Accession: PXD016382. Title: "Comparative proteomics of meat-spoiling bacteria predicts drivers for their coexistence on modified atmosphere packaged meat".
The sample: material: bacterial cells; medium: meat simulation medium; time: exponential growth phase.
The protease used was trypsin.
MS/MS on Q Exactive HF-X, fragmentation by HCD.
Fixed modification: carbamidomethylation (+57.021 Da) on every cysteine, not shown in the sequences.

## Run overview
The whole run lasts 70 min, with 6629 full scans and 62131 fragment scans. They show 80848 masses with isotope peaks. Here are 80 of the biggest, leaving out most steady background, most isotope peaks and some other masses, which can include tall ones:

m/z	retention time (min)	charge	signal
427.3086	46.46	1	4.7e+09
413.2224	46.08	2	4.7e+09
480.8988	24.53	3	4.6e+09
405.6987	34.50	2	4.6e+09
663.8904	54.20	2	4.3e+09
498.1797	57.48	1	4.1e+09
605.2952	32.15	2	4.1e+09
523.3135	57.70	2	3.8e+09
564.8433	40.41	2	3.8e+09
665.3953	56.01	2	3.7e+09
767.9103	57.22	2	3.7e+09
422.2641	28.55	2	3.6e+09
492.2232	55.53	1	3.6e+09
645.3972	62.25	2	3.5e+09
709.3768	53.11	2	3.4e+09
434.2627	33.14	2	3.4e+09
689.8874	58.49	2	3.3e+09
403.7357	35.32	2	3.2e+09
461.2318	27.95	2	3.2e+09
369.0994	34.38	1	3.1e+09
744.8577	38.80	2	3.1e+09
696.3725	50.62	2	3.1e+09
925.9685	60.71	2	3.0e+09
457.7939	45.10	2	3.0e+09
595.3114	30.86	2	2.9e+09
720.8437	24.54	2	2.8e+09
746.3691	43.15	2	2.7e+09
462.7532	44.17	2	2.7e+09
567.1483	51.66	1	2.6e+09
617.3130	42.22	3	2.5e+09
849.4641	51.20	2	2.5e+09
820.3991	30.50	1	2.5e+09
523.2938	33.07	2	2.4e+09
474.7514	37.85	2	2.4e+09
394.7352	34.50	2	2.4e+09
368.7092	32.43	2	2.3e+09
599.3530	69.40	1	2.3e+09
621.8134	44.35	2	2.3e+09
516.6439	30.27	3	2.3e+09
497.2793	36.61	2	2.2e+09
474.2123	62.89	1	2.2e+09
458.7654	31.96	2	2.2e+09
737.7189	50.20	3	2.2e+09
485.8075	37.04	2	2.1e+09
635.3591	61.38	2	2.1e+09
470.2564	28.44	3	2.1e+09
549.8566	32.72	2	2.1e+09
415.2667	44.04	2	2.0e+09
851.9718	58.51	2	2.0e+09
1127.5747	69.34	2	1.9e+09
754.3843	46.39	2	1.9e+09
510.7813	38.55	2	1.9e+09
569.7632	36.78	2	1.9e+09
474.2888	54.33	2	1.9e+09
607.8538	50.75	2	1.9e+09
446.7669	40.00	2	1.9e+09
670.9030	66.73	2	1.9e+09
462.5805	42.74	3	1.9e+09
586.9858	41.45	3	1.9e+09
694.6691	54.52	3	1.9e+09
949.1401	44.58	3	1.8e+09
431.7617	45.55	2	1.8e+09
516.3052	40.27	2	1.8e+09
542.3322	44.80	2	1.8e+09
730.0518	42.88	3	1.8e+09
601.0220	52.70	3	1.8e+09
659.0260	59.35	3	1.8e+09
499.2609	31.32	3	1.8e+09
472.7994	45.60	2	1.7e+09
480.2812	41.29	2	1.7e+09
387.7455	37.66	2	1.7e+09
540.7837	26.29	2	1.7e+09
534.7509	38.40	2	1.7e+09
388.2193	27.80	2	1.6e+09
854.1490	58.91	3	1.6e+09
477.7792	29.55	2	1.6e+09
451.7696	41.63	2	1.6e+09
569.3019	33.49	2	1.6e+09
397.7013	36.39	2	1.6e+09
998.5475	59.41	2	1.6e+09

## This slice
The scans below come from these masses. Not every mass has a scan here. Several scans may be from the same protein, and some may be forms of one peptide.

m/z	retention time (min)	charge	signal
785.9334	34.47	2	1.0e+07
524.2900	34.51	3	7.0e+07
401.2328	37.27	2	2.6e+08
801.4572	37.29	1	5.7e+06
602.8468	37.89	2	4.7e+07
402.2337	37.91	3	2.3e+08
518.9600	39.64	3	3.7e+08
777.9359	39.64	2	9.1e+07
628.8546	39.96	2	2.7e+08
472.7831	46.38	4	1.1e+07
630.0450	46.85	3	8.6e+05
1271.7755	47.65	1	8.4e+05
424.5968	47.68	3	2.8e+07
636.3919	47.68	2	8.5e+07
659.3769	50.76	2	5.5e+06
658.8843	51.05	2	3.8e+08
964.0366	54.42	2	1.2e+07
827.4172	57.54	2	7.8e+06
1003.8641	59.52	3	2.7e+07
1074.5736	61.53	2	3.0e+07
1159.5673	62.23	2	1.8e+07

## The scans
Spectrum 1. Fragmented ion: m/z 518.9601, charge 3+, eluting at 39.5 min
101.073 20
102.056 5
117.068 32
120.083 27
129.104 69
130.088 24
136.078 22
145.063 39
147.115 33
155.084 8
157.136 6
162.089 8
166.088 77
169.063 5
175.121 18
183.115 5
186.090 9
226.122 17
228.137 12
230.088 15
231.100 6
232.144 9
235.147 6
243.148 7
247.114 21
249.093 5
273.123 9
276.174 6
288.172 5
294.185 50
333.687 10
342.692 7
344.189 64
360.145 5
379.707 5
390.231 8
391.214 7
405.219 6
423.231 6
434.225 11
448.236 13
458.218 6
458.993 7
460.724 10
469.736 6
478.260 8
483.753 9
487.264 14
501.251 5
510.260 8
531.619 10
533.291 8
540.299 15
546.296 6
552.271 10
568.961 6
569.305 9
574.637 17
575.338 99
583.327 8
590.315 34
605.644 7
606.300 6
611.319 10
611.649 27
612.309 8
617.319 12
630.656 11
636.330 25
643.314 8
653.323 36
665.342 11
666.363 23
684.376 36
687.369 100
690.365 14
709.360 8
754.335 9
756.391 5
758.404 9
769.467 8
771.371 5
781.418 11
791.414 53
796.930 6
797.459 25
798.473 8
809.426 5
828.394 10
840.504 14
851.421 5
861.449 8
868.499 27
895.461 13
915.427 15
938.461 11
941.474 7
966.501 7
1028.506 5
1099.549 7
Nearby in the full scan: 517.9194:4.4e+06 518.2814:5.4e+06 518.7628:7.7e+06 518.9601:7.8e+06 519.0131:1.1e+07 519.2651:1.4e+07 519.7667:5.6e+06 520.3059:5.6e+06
Assignments:
- immonium Q, 101.07
- immonium E, 102.06
- y(1), 175.12
- internal-APG, 226.12
- b(6)-H2O^2, 333.69
- b(6)^2, 342.69
- y(6)^2, 344.19
- y(7)^2, 379.71
- b(7)-H2O^2, 390.23
- y(3), 434.23
- y(9)-NH3^2, 478.26
- y(4), 533.29
- b(5), 583.33
- y(5), 590.32
- b(6)-H2O, 666.36
- b(6), 684.38
- y(6), 687.37
- y(7), 758.40
- a(7), 769.47
- b(7), 797.46
- a(8), 840.50
- b(8), 868.50
ID: TRPVETLAPGVMQR (confidence 99%)

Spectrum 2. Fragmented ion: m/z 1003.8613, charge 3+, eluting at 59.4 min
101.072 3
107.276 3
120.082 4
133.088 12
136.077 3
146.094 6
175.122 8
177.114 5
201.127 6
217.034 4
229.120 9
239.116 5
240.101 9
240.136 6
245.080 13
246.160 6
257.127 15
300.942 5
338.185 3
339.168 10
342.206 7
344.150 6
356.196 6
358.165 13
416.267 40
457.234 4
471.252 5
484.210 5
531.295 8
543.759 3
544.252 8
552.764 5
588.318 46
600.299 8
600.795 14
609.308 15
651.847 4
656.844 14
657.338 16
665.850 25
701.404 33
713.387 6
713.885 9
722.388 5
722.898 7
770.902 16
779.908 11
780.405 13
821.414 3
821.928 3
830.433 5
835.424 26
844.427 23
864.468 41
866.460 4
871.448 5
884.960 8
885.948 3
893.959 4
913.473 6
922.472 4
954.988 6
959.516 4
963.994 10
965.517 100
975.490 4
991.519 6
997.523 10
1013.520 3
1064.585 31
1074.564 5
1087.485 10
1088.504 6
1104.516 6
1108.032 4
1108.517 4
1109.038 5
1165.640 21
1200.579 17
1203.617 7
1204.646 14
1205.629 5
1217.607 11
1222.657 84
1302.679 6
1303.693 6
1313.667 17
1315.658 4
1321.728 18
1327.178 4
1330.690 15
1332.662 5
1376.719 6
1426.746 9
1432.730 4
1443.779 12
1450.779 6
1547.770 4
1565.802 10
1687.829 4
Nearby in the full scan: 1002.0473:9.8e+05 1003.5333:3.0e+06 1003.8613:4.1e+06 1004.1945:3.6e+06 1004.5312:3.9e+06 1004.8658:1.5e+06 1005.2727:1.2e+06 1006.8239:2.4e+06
Assignments:
- a(1), 101.07
- immonium Y, 136.08
- y(1), 175.12
- internal-TV, 201.13
- internal-VE, 229.12
- b(2)-H2O, 239.12
- b(2)-NH3, 240.10
- internal-DE, 245.08
- y(2), 246.16
- b(2), 257.13
- b(3)-H2O, 338.19
- b(3)-NH3, 339.17
- internal-LID, 342.21
- internal-DEV, 344.15
- b(3), 356.20
- internal-IDE, 358.17
- y(4), 416.27
- internal-IDEV, 457.23
- internal-LIDE, 471.25
- y(5), 531.30
- b(9)-H2O^2, 543.76
- b(9)-NH3^2, 544.25
- b(9)^2, 552.76
- y(6), 588.32
- b(10)-H2O^2, 600.30
- b(10)-NH3^2, 600.80
- b(10)^2, 609.31
- b(11)-H2O^2, 656.84
- b(11)-NH3^2, 657.34
- b(11)^2, 665.85
- y(7), 701.40
- b(12)-H2O^2, 713.39
- b(12)-NH3^2, 713.89
- b(12)^2, 722.39
- b(13)-H2O^2, 770.90
- b(13)^2, 779.91
- b(13)^2+i, 780.41
- b(14)-H2O^2, 835.42
- b(14)^2, 844.43
- y(8), 864.47
- b(15)-H2O^2, 884.96
- b(15)^2, 893.96
- b(16)-H2O^2, 913.47
- b(16)^2, 922.47
- b(17)-H2O^2, 963.99
- y(9), 965.52
- precursor-H2O^3, 997.52
- b(18)-H2O^2, 1013.52
- y(10), 1064.59
- y(20)^2, 1074.56
- b(9)-NH3, 1087.49
- b(9), 1104.52
- y(11), 1165.64
- b(10)-NH3, 1200.58
- y(12)-H2O, 1204.65
- y(12)-NH3, 1205.63
- b(10), 1217.61
- y(12), 1222.66
- b(11)-NH3, 1313.67
- y(13), 1321.73
- y(24)^2, 1327.18
- b(11), 1330.69
- y(25)^2, 1376.72
- b(12)-NH3, 1426.75
- b(12), 1443.78
- y(14), 1450.78
- y(15)-H2O, 1547.77
- y(15), 1565.80
- b(14), 1687.83
ID: QQVEGYRNELLIDEVGTVTYIGDGIAR isolated at M+1 (confidence 99%)

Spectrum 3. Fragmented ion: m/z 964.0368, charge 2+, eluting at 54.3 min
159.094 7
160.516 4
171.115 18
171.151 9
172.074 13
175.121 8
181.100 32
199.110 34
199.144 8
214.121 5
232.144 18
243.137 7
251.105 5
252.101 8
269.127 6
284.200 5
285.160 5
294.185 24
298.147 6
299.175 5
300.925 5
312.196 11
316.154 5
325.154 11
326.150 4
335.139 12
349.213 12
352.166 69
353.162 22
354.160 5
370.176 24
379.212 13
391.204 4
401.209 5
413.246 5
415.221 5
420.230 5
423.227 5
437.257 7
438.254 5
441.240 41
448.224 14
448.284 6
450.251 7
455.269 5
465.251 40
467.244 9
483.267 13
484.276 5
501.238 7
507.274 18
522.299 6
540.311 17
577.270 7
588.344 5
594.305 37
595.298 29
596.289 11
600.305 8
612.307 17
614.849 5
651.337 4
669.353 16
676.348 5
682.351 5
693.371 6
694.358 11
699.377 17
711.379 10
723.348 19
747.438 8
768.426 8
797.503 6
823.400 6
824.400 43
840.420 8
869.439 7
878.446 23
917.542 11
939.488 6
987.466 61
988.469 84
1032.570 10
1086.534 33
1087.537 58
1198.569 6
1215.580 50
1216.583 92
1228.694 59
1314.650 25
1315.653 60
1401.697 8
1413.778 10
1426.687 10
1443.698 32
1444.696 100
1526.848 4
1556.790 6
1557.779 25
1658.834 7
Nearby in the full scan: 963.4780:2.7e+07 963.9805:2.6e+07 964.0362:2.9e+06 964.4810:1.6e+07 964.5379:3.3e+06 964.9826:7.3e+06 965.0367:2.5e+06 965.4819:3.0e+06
Assignments:
- a(2), 171.15
- b(2), 199.14
- y(3), 349.21
- b(4), 401.21
- y(4), 448.28
- y(12)^2, 614.85
- b(7)-NH3, 682.35
- b(7), 699.38
- y(7), 747.44
- y(9), 917.54
- y(10), 1032.57
- y(12), 1228.69
- y(14), 1413.78
- y(15), 1526.85
ID: VVN(+0.98)SLGQPVDGLGEIVTTK (confidence 85%); or another sequence or form (confidence 15%)

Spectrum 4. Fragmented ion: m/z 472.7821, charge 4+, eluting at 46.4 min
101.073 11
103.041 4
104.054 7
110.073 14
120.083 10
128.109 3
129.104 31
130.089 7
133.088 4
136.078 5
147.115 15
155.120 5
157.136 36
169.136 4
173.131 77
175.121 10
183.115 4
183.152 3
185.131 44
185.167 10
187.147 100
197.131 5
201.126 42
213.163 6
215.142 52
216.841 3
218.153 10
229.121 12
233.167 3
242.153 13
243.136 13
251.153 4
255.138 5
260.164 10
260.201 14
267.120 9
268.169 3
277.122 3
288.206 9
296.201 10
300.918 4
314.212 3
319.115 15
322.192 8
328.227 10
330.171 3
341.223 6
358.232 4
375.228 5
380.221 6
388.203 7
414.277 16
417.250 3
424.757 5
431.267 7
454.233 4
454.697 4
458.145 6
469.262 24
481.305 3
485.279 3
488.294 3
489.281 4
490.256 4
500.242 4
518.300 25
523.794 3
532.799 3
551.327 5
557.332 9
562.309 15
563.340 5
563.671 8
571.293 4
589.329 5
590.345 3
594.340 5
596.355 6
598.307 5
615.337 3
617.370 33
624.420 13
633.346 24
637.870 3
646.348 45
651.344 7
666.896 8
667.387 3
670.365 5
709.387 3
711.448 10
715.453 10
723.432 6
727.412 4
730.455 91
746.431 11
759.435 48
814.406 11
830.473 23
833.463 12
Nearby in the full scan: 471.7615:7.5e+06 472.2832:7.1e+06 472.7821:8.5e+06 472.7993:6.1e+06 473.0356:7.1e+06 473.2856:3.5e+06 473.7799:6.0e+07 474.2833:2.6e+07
Assignments:
- immonium Q, 101.07
- immonium H, 110.07
- y(1)-H2O, 129.10
- y(1)-NH3, 130.09
- y(1), 147.12
- a(2), 173.13
- b(2)-H2O, 183.12
- b(2), 201.13
- y(2), 218.15
- internal-PVA, 268.17
- b(3), 330.17
- y(4), 414.28
- y(8)^2, 424.76
- y(9)^2, 481.31
- internal-LKQD, 485.28
- y(15)^3, 563.34
- y(15)^3+i, 563.67
- b(10)^2, 589.33
- y(11)-NH3^2, 594.34
- y(16)^3, 596.36
- y(6), 624.42
- y(12)^2, 666.90
- y(7), 711.45
- y(13)^2, 723.43
ID: TVEILKQDLHSPLPVAK (confidence 90%)
Another precursor seems to contribute: TILVTEIR, 2+, precursor 472.80. Ions: y(1) 175.12, b(2) 215.14, y(2) 288.21, b(3) 328.23, y(3) 417.25, y(4) 518.30, y(5) 617.37, y(6) 730.46

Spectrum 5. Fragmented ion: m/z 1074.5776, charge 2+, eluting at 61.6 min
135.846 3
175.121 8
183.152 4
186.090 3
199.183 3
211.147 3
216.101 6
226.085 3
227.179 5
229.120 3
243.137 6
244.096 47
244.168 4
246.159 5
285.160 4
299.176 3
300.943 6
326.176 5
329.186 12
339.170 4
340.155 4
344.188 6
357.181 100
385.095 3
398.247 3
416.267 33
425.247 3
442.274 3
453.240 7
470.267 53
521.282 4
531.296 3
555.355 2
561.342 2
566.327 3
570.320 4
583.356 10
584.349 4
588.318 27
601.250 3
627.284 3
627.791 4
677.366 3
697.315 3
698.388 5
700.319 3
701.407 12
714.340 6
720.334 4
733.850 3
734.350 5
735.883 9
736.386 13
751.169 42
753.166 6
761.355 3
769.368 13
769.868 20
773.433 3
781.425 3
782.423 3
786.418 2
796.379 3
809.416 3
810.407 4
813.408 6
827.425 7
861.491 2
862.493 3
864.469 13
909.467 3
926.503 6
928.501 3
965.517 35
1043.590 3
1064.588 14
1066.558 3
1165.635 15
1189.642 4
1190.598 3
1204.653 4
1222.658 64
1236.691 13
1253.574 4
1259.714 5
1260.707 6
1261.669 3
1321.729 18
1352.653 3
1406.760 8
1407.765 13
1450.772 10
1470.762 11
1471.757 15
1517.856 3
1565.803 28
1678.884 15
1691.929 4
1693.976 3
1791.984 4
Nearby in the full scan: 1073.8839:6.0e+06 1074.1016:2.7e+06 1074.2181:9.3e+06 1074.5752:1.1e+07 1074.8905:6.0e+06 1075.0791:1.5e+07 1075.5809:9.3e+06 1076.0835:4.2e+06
Assignments:
- y(1), 175.12
- internal-LL-CO, 199.18
- a(2), 216.10
- b(2)-H2O, 226.09
- internal-LL, 227.18
- internal-EL, 243.14
- b(2), 244.10
- y(2), 246.16
- a(3), 329.19
- b(3)-H2O, 339.17
- b(3)-NH3, 340.16
- b(3), 357.18
- y(4), 416.27
- a(4), 442.27
- b(4)-NH3, 453.24
- b(4), 470.27
- y(5), 531.30
- a(5), 555.36
- b(5)-NH3, 566.33
- b(5), 583.36
- y(6), 588.32
- b(6), 698.39
- y(7), 701.41
- b(7)-H2O, 809.42
- b(7), 827.43
- y(8), 864.47
- b(8)-NH3, 909.47
- b(8), 926.50
- y(9), 965.52
- y(10), 1064.59
- b(10)-H2O, 1066.56
- y(11), 1165.64
- y(12)-H2O, 1204.65
- y(12), 1222.66
- y(13), 1321.73
- y(14), 1450.77
- y(15), 1565.80
- y(16), 1678.88
- y(17), 1791.98
ID: NELLIDEVGTVTYIGDGIAR (confidence 99%)
Another precursor seems to contribute: VEGMEAHGNSQIVNAIVPLANM(+15.99)FGYATTLR, 3+, precursor 1073.88. Ions: b(2) 229.12, y(5) 561.34, y(8) 928.50, b(12) 1253.57, b(13) 1352.65, y(13) 1470.76

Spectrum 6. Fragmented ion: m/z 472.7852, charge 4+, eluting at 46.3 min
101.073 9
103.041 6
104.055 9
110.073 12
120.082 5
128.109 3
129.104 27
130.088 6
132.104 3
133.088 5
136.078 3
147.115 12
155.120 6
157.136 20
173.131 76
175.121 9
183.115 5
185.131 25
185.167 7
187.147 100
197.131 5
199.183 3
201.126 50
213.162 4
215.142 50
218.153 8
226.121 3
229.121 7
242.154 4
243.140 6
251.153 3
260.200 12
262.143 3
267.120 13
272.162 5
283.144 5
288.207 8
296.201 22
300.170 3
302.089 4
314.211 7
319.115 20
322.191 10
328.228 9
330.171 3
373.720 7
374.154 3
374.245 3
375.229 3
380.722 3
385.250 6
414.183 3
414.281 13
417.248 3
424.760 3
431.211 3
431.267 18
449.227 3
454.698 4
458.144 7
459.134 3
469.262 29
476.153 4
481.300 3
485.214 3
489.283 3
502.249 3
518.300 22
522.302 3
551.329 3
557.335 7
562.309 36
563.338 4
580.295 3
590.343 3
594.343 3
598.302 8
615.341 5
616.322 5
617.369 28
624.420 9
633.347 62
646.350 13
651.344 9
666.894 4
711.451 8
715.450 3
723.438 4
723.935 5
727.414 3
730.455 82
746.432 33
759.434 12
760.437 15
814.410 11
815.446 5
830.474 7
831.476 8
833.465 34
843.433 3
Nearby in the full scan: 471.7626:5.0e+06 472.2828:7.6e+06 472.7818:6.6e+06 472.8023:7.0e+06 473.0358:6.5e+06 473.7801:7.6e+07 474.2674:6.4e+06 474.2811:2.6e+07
The same precursor as scan 4 and at about the same time. Recurring here: scan 4's y(4), y(6), y(7), y(8)^2, y(9)^2, y(12)^2, y(13)^2 and y(15)^3.
Assignments:
- immonium Q, 101.07
- immonium H, 110.07
- y(1)-H2O, 129.10
- y(1)-NH3, 130.09
- y(1), 147.12
- a(2), 173.13
- b(2)-H2O, 183.12
- b(2), 201.13
- y(2), 218.15
- b(3), 330.17
- y(4), 414.28
- y(8)^2, 424.76
- y(9)^2, 481.30
- y(15)^3, 563.34
- y(6), 624.42
- y(12)^2, 666.89
- y(7), 711.45
- y(13)^2, 723.44
- y(13)^2+i, 723.94
- y(8)-NH3, 831.48
ID: TVEILKQDLHSPLPVAK (confidence 99%)
Another precursor seems to contribute: LSIAMGNKI, 2+, precursor 473.78. Ions: y(1) 132.10, y(2) 260.20, b(3) 314.21, y(3) 374.25, b(4) 385.25, y(4) 431.27, y(5) 562.31, y(6) 633.35, y(7) 746.43, y(8) 833.47

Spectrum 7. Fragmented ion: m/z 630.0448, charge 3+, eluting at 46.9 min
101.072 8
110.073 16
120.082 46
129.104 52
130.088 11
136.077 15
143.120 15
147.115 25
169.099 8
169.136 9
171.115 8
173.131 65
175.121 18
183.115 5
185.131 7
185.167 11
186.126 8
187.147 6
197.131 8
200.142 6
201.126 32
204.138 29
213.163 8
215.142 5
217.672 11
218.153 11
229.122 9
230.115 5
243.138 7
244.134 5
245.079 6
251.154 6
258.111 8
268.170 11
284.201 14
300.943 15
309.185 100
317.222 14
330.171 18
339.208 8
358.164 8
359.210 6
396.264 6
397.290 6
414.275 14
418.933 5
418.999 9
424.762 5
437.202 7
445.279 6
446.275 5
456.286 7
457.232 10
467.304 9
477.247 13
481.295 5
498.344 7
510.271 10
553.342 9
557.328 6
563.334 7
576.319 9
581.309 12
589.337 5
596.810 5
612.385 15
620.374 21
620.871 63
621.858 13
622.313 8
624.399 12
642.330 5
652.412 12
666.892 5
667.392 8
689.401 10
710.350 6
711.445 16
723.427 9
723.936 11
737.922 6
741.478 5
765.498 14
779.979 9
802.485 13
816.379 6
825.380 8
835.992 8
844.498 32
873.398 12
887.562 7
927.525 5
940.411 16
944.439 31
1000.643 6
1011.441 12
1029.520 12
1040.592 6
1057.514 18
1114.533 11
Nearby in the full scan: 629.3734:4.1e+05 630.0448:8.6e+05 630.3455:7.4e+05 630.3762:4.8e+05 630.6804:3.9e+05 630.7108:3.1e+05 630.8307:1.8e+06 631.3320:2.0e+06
Same neutral mass as scan 6, in a different charge state. The peaks in common include scan 6's y(2), y(4), y(7), y(8)^2, y(9)^2, y(12)^2, y(13)^2 and y(15)^3.
Assignments:
- immonium Q, 101.07
- immonium H, 110.07
- y(1)-H2O, 129.10
- y(1)-NH3, 130.09
- y(1), 147.12
- a(2), 173.13
- b(2)-H2O, 183.12
- y(2)-H2O, 200.14
- b(2), 201.13
- y(2), 218.15
- internal-PVA, 268.17
- y(3), 317.22
- b(3), 330.17
- y(4)-H2O, 396.26
- y(4), 414.28
- y(8)^2, 424.76
- y(9)^2, 481.30
- y(15)^3, 563.33
- b(10)^2, 589.34
- y(12)^2, 666.89
- y(12)^2+i, 667.39
- y(7), 711.45
- y(13)^2, 723.43
- b(13)^2, 737.92
- y(14)^2, 779.98
- b(15)^2, 835.99
- y(15)^2, 844.50
- b(8), 927.53
- b(9), 1040.59
ID: TVEILKQDLHSPLPVAK (confidence 99%)
Another precursor seems to contribute: VIKDPVILADDEATYAR, 3+, precursor 630.35. Ions: y(1) 175.12, b(2) 213.16, b(4) 456.29, y(4) 510.27, b(5) 553.34, y(5) 581.31, b(6) 652.41, y(6) 710.35, b(7) 765.50, y(7) 825.38, y(8) 940.41, y(9) 1011.44

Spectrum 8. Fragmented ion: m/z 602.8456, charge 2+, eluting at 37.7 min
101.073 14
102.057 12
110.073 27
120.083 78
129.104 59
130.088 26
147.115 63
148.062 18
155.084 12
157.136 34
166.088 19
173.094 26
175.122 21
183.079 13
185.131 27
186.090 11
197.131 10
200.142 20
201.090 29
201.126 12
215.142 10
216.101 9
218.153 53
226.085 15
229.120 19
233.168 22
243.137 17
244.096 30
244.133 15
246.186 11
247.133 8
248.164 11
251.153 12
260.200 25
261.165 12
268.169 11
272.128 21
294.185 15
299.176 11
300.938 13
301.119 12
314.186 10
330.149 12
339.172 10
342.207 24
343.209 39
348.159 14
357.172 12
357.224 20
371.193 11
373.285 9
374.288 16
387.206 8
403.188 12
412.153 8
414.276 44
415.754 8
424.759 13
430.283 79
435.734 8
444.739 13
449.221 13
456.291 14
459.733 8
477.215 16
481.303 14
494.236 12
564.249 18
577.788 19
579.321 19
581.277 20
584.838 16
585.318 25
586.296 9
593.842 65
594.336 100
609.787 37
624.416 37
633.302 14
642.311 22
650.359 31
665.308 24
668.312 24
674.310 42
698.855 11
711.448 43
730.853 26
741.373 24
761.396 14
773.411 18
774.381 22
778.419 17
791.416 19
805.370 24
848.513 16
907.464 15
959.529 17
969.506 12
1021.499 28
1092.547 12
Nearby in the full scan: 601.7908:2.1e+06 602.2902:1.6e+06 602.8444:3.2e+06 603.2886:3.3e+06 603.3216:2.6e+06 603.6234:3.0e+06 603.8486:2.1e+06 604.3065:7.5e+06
Relative to scan 4, the neutral mass is about 683.42 Da lighter. Recurring here: that scan's y(1), y(2), y(4), y(6), y(7), y(8)^2 and y(9)^2.
Assignments:
- a(1), 101.07
- immonium H, 110.07
- y(1)-H2O, 129.10
- y(1)-NH3, 130.09
- y(1), 147.12
- y(2)-H2O, 200.14
- y(2)-NH3, 201.13
- a(2), 216.10
- y(2), 218.15
- b(2)-H2O, 226.09
- b(2), 244.10
- internal-PVA, 268.17
- b(3)-H2O, 339.17
- b(7)-H2O^2, 387.21
- y(4), 414.28
- y(8)-H2O^2, 415.75
- y(8)^2, 424.76
- b(8)-H2O^2, 435.73
- b(8)^2, 444.74
- b(4)-NH3, 477.22
- y(9)^2, 481.30
- b(4), 494.24
- b(5)-NH3, 564.25
- b(5), 581.28
- precursor-H2O^2, 593.84
- precursor-NH3^2, 594.34
- y(6), 624.42
- y(7), 711.45
- b(7)-H2O, 773.41
- b(7)-NH3, 774.38
- b(7), 791.42
- y(8), 848.51
ID: QDLHSPLPVAK (confidence 99%)
Another precursor seems to contribute: LANEQAGEVFK, 2+, precursor 603.32. Ions: b(2) 185.13, y(2) 294.19, b(3) 299.18, y(5) 579.32, y(6) 650.36, y(7) 778.42, y(8) 907.46, y(10) 1092.55

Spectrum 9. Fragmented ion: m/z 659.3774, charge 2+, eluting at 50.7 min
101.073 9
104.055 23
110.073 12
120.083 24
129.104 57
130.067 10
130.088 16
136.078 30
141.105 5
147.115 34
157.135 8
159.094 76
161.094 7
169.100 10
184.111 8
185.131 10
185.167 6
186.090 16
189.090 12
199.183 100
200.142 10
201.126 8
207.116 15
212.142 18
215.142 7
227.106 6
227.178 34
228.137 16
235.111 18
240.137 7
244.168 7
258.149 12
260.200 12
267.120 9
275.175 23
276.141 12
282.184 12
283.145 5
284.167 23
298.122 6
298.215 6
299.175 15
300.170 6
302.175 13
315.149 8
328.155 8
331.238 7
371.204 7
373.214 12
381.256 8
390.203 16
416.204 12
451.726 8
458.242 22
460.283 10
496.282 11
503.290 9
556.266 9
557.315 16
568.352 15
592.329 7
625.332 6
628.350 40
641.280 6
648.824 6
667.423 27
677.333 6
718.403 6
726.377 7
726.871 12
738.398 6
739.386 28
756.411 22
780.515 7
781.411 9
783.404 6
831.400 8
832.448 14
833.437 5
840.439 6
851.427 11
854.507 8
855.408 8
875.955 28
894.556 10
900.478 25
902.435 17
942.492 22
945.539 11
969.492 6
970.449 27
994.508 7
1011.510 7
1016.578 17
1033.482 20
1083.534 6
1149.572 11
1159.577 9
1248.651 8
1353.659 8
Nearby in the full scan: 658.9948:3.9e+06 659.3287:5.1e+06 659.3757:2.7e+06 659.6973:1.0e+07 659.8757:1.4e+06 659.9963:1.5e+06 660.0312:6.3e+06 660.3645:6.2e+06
Assignments:
- immonium Q, 101.07
- y(1)-H2O, 129.10
- y(1)-NH3, 130.09
- y(1), 147.12
- a(2), 161.09
- b(2), 189.09
- y(2)-NH3, 258.15
- y(2), 275.18
- b(3)-H2O, 284.17
- b(3), 302.18
- b(4), 373.21
- y(3), 390.20
- y(4), 503.29
- y(7), 832.45
- y(8), 945.54
- y(9), 1016.58
ID: TSIAIDTIIN(+0.98)QK (confidence 85%); or TSLAIDTILN(+0.98)QK (confidence 5%)
These differ only by I and L, which have the same mass.

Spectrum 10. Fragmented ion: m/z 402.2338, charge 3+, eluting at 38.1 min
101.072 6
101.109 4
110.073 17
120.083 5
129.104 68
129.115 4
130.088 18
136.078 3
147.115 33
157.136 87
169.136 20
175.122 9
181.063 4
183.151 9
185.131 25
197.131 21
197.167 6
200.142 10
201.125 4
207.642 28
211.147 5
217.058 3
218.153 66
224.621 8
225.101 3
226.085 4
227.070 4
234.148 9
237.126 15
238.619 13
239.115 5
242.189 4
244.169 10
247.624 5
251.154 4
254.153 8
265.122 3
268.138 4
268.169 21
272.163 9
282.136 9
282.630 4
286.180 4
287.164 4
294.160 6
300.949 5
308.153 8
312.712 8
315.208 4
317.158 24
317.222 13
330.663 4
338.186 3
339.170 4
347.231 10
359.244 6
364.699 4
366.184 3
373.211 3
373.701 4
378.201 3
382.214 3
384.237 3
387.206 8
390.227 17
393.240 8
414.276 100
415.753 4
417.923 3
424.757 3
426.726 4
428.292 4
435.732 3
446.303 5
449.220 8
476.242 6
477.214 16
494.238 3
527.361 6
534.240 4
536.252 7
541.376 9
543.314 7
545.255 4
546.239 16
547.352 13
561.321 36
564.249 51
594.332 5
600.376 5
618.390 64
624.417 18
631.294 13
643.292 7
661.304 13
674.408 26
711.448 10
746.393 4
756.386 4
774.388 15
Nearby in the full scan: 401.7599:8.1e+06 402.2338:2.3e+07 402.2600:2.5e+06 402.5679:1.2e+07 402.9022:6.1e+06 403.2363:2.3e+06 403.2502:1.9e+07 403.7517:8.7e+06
Same neutral mass as scan 8, at another charge and at about the same time. The peaks in common include that scan's b(4), y(1), y(2), y(4), y(6), y(7) and y(8)^2.
Assignments:
- a(1), 101.07
- immonium K, 101.11
- immonium H, 110.07
- y(1)-H2O, 129.10
- y(1)-NH3, 130.09
- y(1), 147.12
- y(2)-H2O, 200.14
- y(2)-NH3, 201.13
- y(4)^2, 207.64
- y(2), 218.15
- b(2)-H2O, 226.09
- b(2)-NH3, 227.07
- b(4)-H2O^2, 238.62
- b(4)^2, 247.62
- internal-PVA, 268.17
- b(5)-H2O^2, 282.14
- b(5)-NH3^2, 282.63
- y(6)^2, 312.71
- y(3), 317.22
- b(6)-H2O^2, 330.66
- internal-LHS, 338.19
- b(3)-H2O, 339.17
- internal-DLH, 366.18
- b(7)-H2O^2, 387.21
- y(4), 414.28
- y(8)-H2O^2, 415.75
- y(8)^2, 424.76
- b(8)-H2O^2, 435.73
- b(4)-NH3, 477.21
- b(4), 494.24
- y(5), 527.36
- b(5)-NH3, 564.25
- y(6), 624.42
- b(6)-NH3, 661.30
- y(7), 711.45
- b(7)-NH3, 774.39
ID: QDLHSPLPVAK (confidence 99%)

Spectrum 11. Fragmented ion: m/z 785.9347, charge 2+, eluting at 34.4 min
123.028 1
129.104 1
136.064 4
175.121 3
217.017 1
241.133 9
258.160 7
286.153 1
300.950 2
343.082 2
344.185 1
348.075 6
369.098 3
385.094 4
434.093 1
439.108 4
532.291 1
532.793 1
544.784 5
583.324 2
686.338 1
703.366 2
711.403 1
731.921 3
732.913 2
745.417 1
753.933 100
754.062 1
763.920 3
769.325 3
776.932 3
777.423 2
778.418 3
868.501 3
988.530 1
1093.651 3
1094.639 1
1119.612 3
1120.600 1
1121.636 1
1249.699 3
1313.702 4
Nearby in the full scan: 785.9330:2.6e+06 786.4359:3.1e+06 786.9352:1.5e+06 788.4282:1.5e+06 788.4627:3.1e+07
Against scan 1, the neutral mass is about 16.00 Da heavier. The peaks in common include scan 1's b(5), b(8) and y(1). Shifted by that mass: scan 1's y(6) to 703.37.
Assignments:
- y(1), 175.12
- b(2)-NH3, 241.13
- b(2), 258.16
- y(2)-NH3, 286.15
- b(5), 583.32
- y(6)-NH3, 686.34
- y(6), 703.37
- precursor-CH4SO^2, 753.93
- precursor-H2O^2, 776.93
- precursor-NH3^2, 777.42
- b(8), 868.50
- y(9), 988.53
- a(11), 1093.65
- b(11), 1121.64
- y(12)-CH4SO, 1249.70
- y(12), 1313.70
ID: TRPVETLAPGVM(+15.99)QR (confidence 90%)

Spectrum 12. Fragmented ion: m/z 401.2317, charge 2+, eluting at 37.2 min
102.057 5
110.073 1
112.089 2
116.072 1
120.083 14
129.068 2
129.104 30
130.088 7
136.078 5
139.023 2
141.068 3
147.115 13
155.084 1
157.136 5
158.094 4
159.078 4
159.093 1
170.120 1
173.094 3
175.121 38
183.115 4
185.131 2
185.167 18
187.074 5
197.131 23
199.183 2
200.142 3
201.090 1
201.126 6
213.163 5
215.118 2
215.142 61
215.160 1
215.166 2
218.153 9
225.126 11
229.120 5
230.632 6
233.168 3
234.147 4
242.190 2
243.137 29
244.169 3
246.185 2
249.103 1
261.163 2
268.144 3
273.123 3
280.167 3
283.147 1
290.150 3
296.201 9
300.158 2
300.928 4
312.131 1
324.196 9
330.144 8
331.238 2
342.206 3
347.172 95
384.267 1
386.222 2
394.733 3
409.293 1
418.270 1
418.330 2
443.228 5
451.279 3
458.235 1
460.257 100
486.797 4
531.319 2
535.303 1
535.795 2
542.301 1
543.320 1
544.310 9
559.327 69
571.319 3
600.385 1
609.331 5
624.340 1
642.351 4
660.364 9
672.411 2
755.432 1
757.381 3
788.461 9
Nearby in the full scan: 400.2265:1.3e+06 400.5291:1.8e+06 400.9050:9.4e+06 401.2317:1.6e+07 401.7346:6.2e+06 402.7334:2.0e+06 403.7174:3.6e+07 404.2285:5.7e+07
Assignments:
- a(1), 102.06
- immonium R-NH3, 112.09
- y(1)-NH3, 158.09
- y(1), 175.12
- internal-LV-CO, 185.17
- internal-LV, 213.16
- a(2), 215.14
- b(2)-H2O, 225.13
- y(4)^2, 230.63
- b(2), 243.14
- y(2)-NH3, 273.12
- y(5)^2, 280.17
- y(2), 290.15
- b(3)-H2O, 324.20
- y(3)-NH3, 330.14
- b(3), 342.21
- y(3), 347.17
- y(4)-NH3, 443.23
- y(4), 460.26
- y(5)-NH3, 542.30
- y(5), 559.33
- b(6)-H2O, 609.33
- y(6), 672.41
ID: ELVIGDR (confidence 95%)
Another precursor seems to contribute: IDALKEEALAK, 3+, precursor 400.91. Ions: y(1) 147.12, y(2) 218.15, b(2) 229.12, b(3) 300.16, y(3) 331.24, y(5) 531.32, y(6) 660.36, y(7) 788.46

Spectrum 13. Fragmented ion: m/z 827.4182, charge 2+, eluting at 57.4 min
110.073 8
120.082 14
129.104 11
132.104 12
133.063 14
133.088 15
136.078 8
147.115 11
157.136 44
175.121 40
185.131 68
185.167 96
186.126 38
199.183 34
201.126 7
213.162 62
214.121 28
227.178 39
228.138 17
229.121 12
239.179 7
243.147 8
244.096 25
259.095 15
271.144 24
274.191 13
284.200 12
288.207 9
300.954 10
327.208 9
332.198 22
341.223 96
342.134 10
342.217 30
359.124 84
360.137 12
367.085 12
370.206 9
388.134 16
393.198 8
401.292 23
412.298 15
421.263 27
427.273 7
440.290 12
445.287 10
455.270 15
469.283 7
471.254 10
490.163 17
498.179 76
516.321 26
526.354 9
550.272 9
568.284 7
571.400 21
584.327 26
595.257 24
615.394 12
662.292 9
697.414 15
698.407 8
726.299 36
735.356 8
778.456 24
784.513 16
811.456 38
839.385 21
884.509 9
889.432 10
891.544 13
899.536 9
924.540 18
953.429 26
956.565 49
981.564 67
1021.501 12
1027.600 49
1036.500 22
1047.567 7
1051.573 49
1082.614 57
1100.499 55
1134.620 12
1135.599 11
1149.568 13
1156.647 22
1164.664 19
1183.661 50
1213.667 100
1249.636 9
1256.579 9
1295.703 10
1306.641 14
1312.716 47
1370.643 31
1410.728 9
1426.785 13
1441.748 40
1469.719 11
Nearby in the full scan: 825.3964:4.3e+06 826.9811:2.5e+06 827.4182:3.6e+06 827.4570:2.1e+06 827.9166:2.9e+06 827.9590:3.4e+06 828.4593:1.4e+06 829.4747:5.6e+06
Assignments:
- y(1)-H2O, 129.10
- immonium Y, 136.08
- y(1), 147.12
- b(2), 244.10
- y(3), 332.20
- b(3), 359.12
- y(4)-H2O, 427.27
- y(4), 445.29
- b(4), 490.16
- y(5), 516.32
- y(6), 615.39
- y(7), 778.46
- y(8), 891.54
- y(9), 1051.57
- y(10), 1164.66
- y(11), 1295.70
- y(12), 1410.73
ID: DQDMICIYVAIGQK (confidence 90%)
Another precursor seems to contribute: LVEETTGLNLYFVR, 2+, precursor 827.45. Ions: y(1) 175.12, b(2) 213.16, y(2) 274.19, y(3) 421.26, b(4) 471.25, y(4) 584.33, y(5) 697.41, y(6) 811.46, y(7) 924.54, y(8) 981.56, y(9) 1082.61, y(10) 1183.66, y(11) 1312.72, y(12) 1441.75

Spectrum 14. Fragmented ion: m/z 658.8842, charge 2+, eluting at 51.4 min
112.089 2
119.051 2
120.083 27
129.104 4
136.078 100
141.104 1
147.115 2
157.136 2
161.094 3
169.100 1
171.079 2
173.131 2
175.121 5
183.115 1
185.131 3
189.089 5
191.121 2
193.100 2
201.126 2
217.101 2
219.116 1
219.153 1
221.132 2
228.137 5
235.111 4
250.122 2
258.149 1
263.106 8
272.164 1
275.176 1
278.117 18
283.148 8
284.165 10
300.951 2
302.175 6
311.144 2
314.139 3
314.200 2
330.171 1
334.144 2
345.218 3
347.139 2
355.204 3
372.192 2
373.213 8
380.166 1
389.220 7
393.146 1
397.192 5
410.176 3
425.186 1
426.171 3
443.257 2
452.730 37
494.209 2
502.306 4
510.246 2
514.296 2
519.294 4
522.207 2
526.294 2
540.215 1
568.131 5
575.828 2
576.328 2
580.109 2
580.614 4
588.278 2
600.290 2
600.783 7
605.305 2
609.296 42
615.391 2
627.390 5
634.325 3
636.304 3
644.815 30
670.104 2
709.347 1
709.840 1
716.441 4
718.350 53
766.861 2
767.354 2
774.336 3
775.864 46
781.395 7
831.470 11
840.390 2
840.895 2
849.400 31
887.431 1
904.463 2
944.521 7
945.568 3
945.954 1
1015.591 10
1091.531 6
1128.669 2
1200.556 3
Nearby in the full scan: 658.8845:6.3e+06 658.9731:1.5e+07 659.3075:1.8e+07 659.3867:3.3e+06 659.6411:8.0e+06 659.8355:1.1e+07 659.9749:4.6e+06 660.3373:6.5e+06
Relative to scan 9, the neutral mass is about 0.99 Da lighter. Shared peaks include scan 9's b(2), b(3), b(4), y(1) and y(2). Shifted by that mass: scan 9's y(3) to 389.22, y(4) to 502.31, y(7) to 831.47, y(9) to 1015.59.
Assignments:
- y(1)-H2O, 129.10
- y(1), 147.12
- a(2), 161.09
- b(2)-H2O, 171.08
- b(2), 189.09
- y(2)-NH3, 258.15
- y(2), 275.18
- b(3)-H2O, 284.17
- b(3), 302.18
- a(4), 345.22
- b(4)-H2O, 355.20
- y(3)-NH3, 372.19
- b(4), 373.21
- y(3), 389.22
- y(4), 502.31
- y(5), 615.39
- y(6), 716.44
- y(7), 831.47
- y(9), 1015.59
- y(10), 1128.67
ID: TSIAIDTIINQK (confidence 80%); or TSLAIDTILNQK (confidence 10%)
These differ only by I and L, which have the same mass.

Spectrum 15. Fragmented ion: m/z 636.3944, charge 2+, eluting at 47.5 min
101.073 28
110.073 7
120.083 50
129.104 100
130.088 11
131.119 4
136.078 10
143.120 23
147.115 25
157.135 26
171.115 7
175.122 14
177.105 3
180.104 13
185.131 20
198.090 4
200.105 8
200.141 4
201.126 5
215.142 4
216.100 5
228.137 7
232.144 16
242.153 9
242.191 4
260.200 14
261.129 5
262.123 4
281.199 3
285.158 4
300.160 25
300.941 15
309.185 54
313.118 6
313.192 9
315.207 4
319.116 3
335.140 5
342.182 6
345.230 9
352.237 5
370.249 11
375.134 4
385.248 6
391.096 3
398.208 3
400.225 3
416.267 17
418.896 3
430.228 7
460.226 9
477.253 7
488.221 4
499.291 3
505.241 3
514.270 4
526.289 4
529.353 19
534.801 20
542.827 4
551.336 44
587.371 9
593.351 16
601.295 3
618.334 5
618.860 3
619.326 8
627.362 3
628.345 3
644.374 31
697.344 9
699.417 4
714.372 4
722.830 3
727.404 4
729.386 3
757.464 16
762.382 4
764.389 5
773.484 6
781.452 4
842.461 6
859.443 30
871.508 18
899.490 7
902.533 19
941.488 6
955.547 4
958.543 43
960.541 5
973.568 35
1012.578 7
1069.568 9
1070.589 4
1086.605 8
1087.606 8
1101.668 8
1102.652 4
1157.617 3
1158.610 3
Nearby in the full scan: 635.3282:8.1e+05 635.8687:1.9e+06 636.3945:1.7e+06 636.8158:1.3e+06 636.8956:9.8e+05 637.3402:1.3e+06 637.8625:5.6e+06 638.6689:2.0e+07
Assignments:
- y(1)-H2O, 129.10
- y(1)-NH3, 130.09
- a(2), 143.12
- y(1), 147.12
- b(2), 171.12
- y(2)-H2O, 242.19
- y(2), 260.20
- b(3)-H2O, 281.20
- b(4)-H2O, 352.24
- b(4), 370.25
- internal-ISAL, 385.25
- b(5), 499.29
- y(10)-NH3^2, 542.83
- y(10)^2, 551.34
- b(6), 628.35
- y(7), 773.48
- b(9), 899.49
- y(8), 902.53
- y(9)-H2O, 955.55
- y(9), 973.57
- b(10), 1012.58
- y(10), 1101.67
ID: GIKAEEISALIK (confidence 99%)
Another precursor seems to contribute: LAQSNLDLALGR, 2+, precursor 635.87. Ions: y(1) 175.12, b(2) 185.13, y(2) 232.14, b(3) 313.19, y(3) 345.23, b(4) 400.23, y(4) 416.27, b(5) 514.27, y(5) 529.35, y(7) 757.46, y(8) 871.51, y(9) 958.54, y(10) 1086.61

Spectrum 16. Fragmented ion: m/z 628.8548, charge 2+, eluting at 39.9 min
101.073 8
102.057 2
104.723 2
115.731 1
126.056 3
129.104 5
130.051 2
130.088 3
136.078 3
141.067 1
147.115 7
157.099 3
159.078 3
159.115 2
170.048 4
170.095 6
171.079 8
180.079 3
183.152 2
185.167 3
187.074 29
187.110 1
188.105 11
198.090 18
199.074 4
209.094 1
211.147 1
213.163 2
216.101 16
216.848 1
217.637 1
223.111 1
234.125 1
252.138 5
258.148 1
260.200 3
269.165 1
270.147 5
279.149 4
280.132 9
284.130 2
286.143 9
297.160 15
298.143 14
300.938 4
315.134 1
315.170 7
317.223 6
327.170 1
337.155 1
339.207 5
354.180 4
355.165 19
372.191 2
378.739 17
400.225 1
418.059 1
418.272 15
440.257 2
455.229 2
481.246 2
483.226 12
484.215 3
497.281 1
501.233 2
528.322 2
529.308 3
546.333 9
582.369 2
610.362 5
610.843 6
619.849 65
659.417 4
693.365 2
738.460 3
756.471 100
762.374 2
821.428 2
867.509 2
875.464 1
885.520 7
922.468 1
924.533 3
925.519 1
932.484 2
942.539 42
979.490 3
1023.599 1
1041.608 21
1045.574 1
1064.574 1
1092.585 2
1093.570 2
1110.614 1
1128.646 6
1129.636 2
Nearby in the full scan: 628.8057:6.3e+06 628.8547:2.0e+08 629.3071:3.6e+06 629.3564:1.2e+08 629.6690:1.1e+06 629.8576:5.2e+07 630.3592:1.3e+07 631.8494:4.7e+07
Assignments:
- a(1), 101.07
- immonium E, 102.06
- y(1)-H2O, 129.10
- y(1)-NH3, 130.09
- internal-TG-H2O, 141.07
- y(1), 147.12
- internal-VG, 157.10
- internal-TG, 159.08
- internal-SV-CO, 159.12
- internal-PL-CO, 183.15
- internal-GE, 187.07
- internal-SV, 187.11
- a(2), 188.11
- b(2)-H2O, 198.09
- b(2)-NH3, 199.07
- internal-PL, 211.15
- b(2), 216.10
- y(2), 260.20
- internal-GEP, 284.13
- internal-VGE, 286.14
- b(3)-H2O, 297.16
- b(3)-NH3, 298.14
- b(3), 315.17
- y(3), 317.22
- internal-PLQ, 339.21
- b(4)-H2O, 354.18
- b(4)-NH3, 355.17
- b(4), 372.19
- y(7)^2, 378.74
- internal-LQTG, 400.23
- y(4), 418.27
- internal-PLQT, 440.26
- b(5)-H2O, 483.23
- b(5)-NH3, 484.22
- internal-PLQTG, 497.28
- b(5), 501.23
- y(5)-H2O, 528.32
- y(5)-NH3, 529.31
- y(5), 546.33
- internal-PLQTGL, 610.36
- precursor-H2O^2, 619.85
- y(6), 659.42
- b(7)-H2O, 693.37
- y(7)-H2O, 738.46
- y(7), 756.47
- b(8)-H2O, 821.43
- y(8)-H2O, 867.51
- y(8), 885.52
- b(9)-H2O, 922.47
- y(9)-H2O, 924.53
- y(9)-NH3, 925.52
- y(9), 942.54
- b(10)-H2O, 979.49
- y(10)-H2O, 1023.60
- y(10), 1041.61
- b(11)-H2O, 1092.59
- b(11)-NH3, 1093.57
- y(11), 1128.65
ID: QSVGEPLQTGLK (confidence 99%)

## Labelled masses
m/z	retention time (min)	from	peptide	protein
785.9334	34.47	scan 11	TRPVETLAPGVM(+15.99)QR	atpA
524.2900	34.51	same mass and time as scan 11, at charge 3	TRPVETLAPGVM(+15.99)QR	atpA
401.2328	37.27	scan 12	ELVIGDR	atpA
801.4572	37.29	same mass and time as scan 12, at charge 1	ELVIGDR	atpA
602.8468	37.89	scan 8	QDLHSPLPVAK	atpA
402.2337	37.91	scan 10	QDLHSPLPVAK	atpA
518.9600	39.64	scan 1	TRPVETLAPGVMQR	atpA
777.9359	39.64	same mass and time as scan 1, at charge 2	TRPVETLAPGVMQR	atpA
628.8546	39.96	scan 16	QSVGEPLQTGLK	atpA
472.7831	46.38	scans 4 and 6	TVEILKQDLHSPLPVAK	atpA
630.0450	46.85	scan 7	TVEILKQDLHSPLPVAK	atpA
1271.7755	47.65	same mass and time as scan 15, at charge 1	GIKAEEISALIK	atpA
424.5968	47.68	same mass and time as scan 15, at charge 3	GIKAEEISALIK	atpA
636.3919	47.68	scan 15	GIKAEEISALIK	atpA
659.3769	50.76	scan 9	TSIAIDTIIN(+0.98)QK	atpA
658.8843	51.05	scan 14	TSIAIDTIINQK (I or L uncertain)	atpA
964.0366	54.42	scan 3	VVN(+0.98)SLGQPVDGLGEIVTTK	atpA
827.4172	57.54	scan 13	DQDMICIYVAIGQK	atpA
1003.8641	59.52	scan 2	QQVEGYRNELLIDEVGTVTYIGDGIAR isolated at M+1	atpA
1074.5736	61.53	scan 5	NELLIDEVGTVTYIGDGIAR	atpA
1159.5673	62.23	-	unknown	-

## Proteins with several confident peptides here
- Scans 1, 2, 3, 4, 5, 6, 7, 8, 9, 10, 11, 12, 13, 14, 15 and 16: 11 peptides of ATP synthase subunit alpha (atpA, A0AAW9K0G7). These scans cover residues 2-40, 107-151, 165-171, 176-201 and 416-432 of its 505 residues.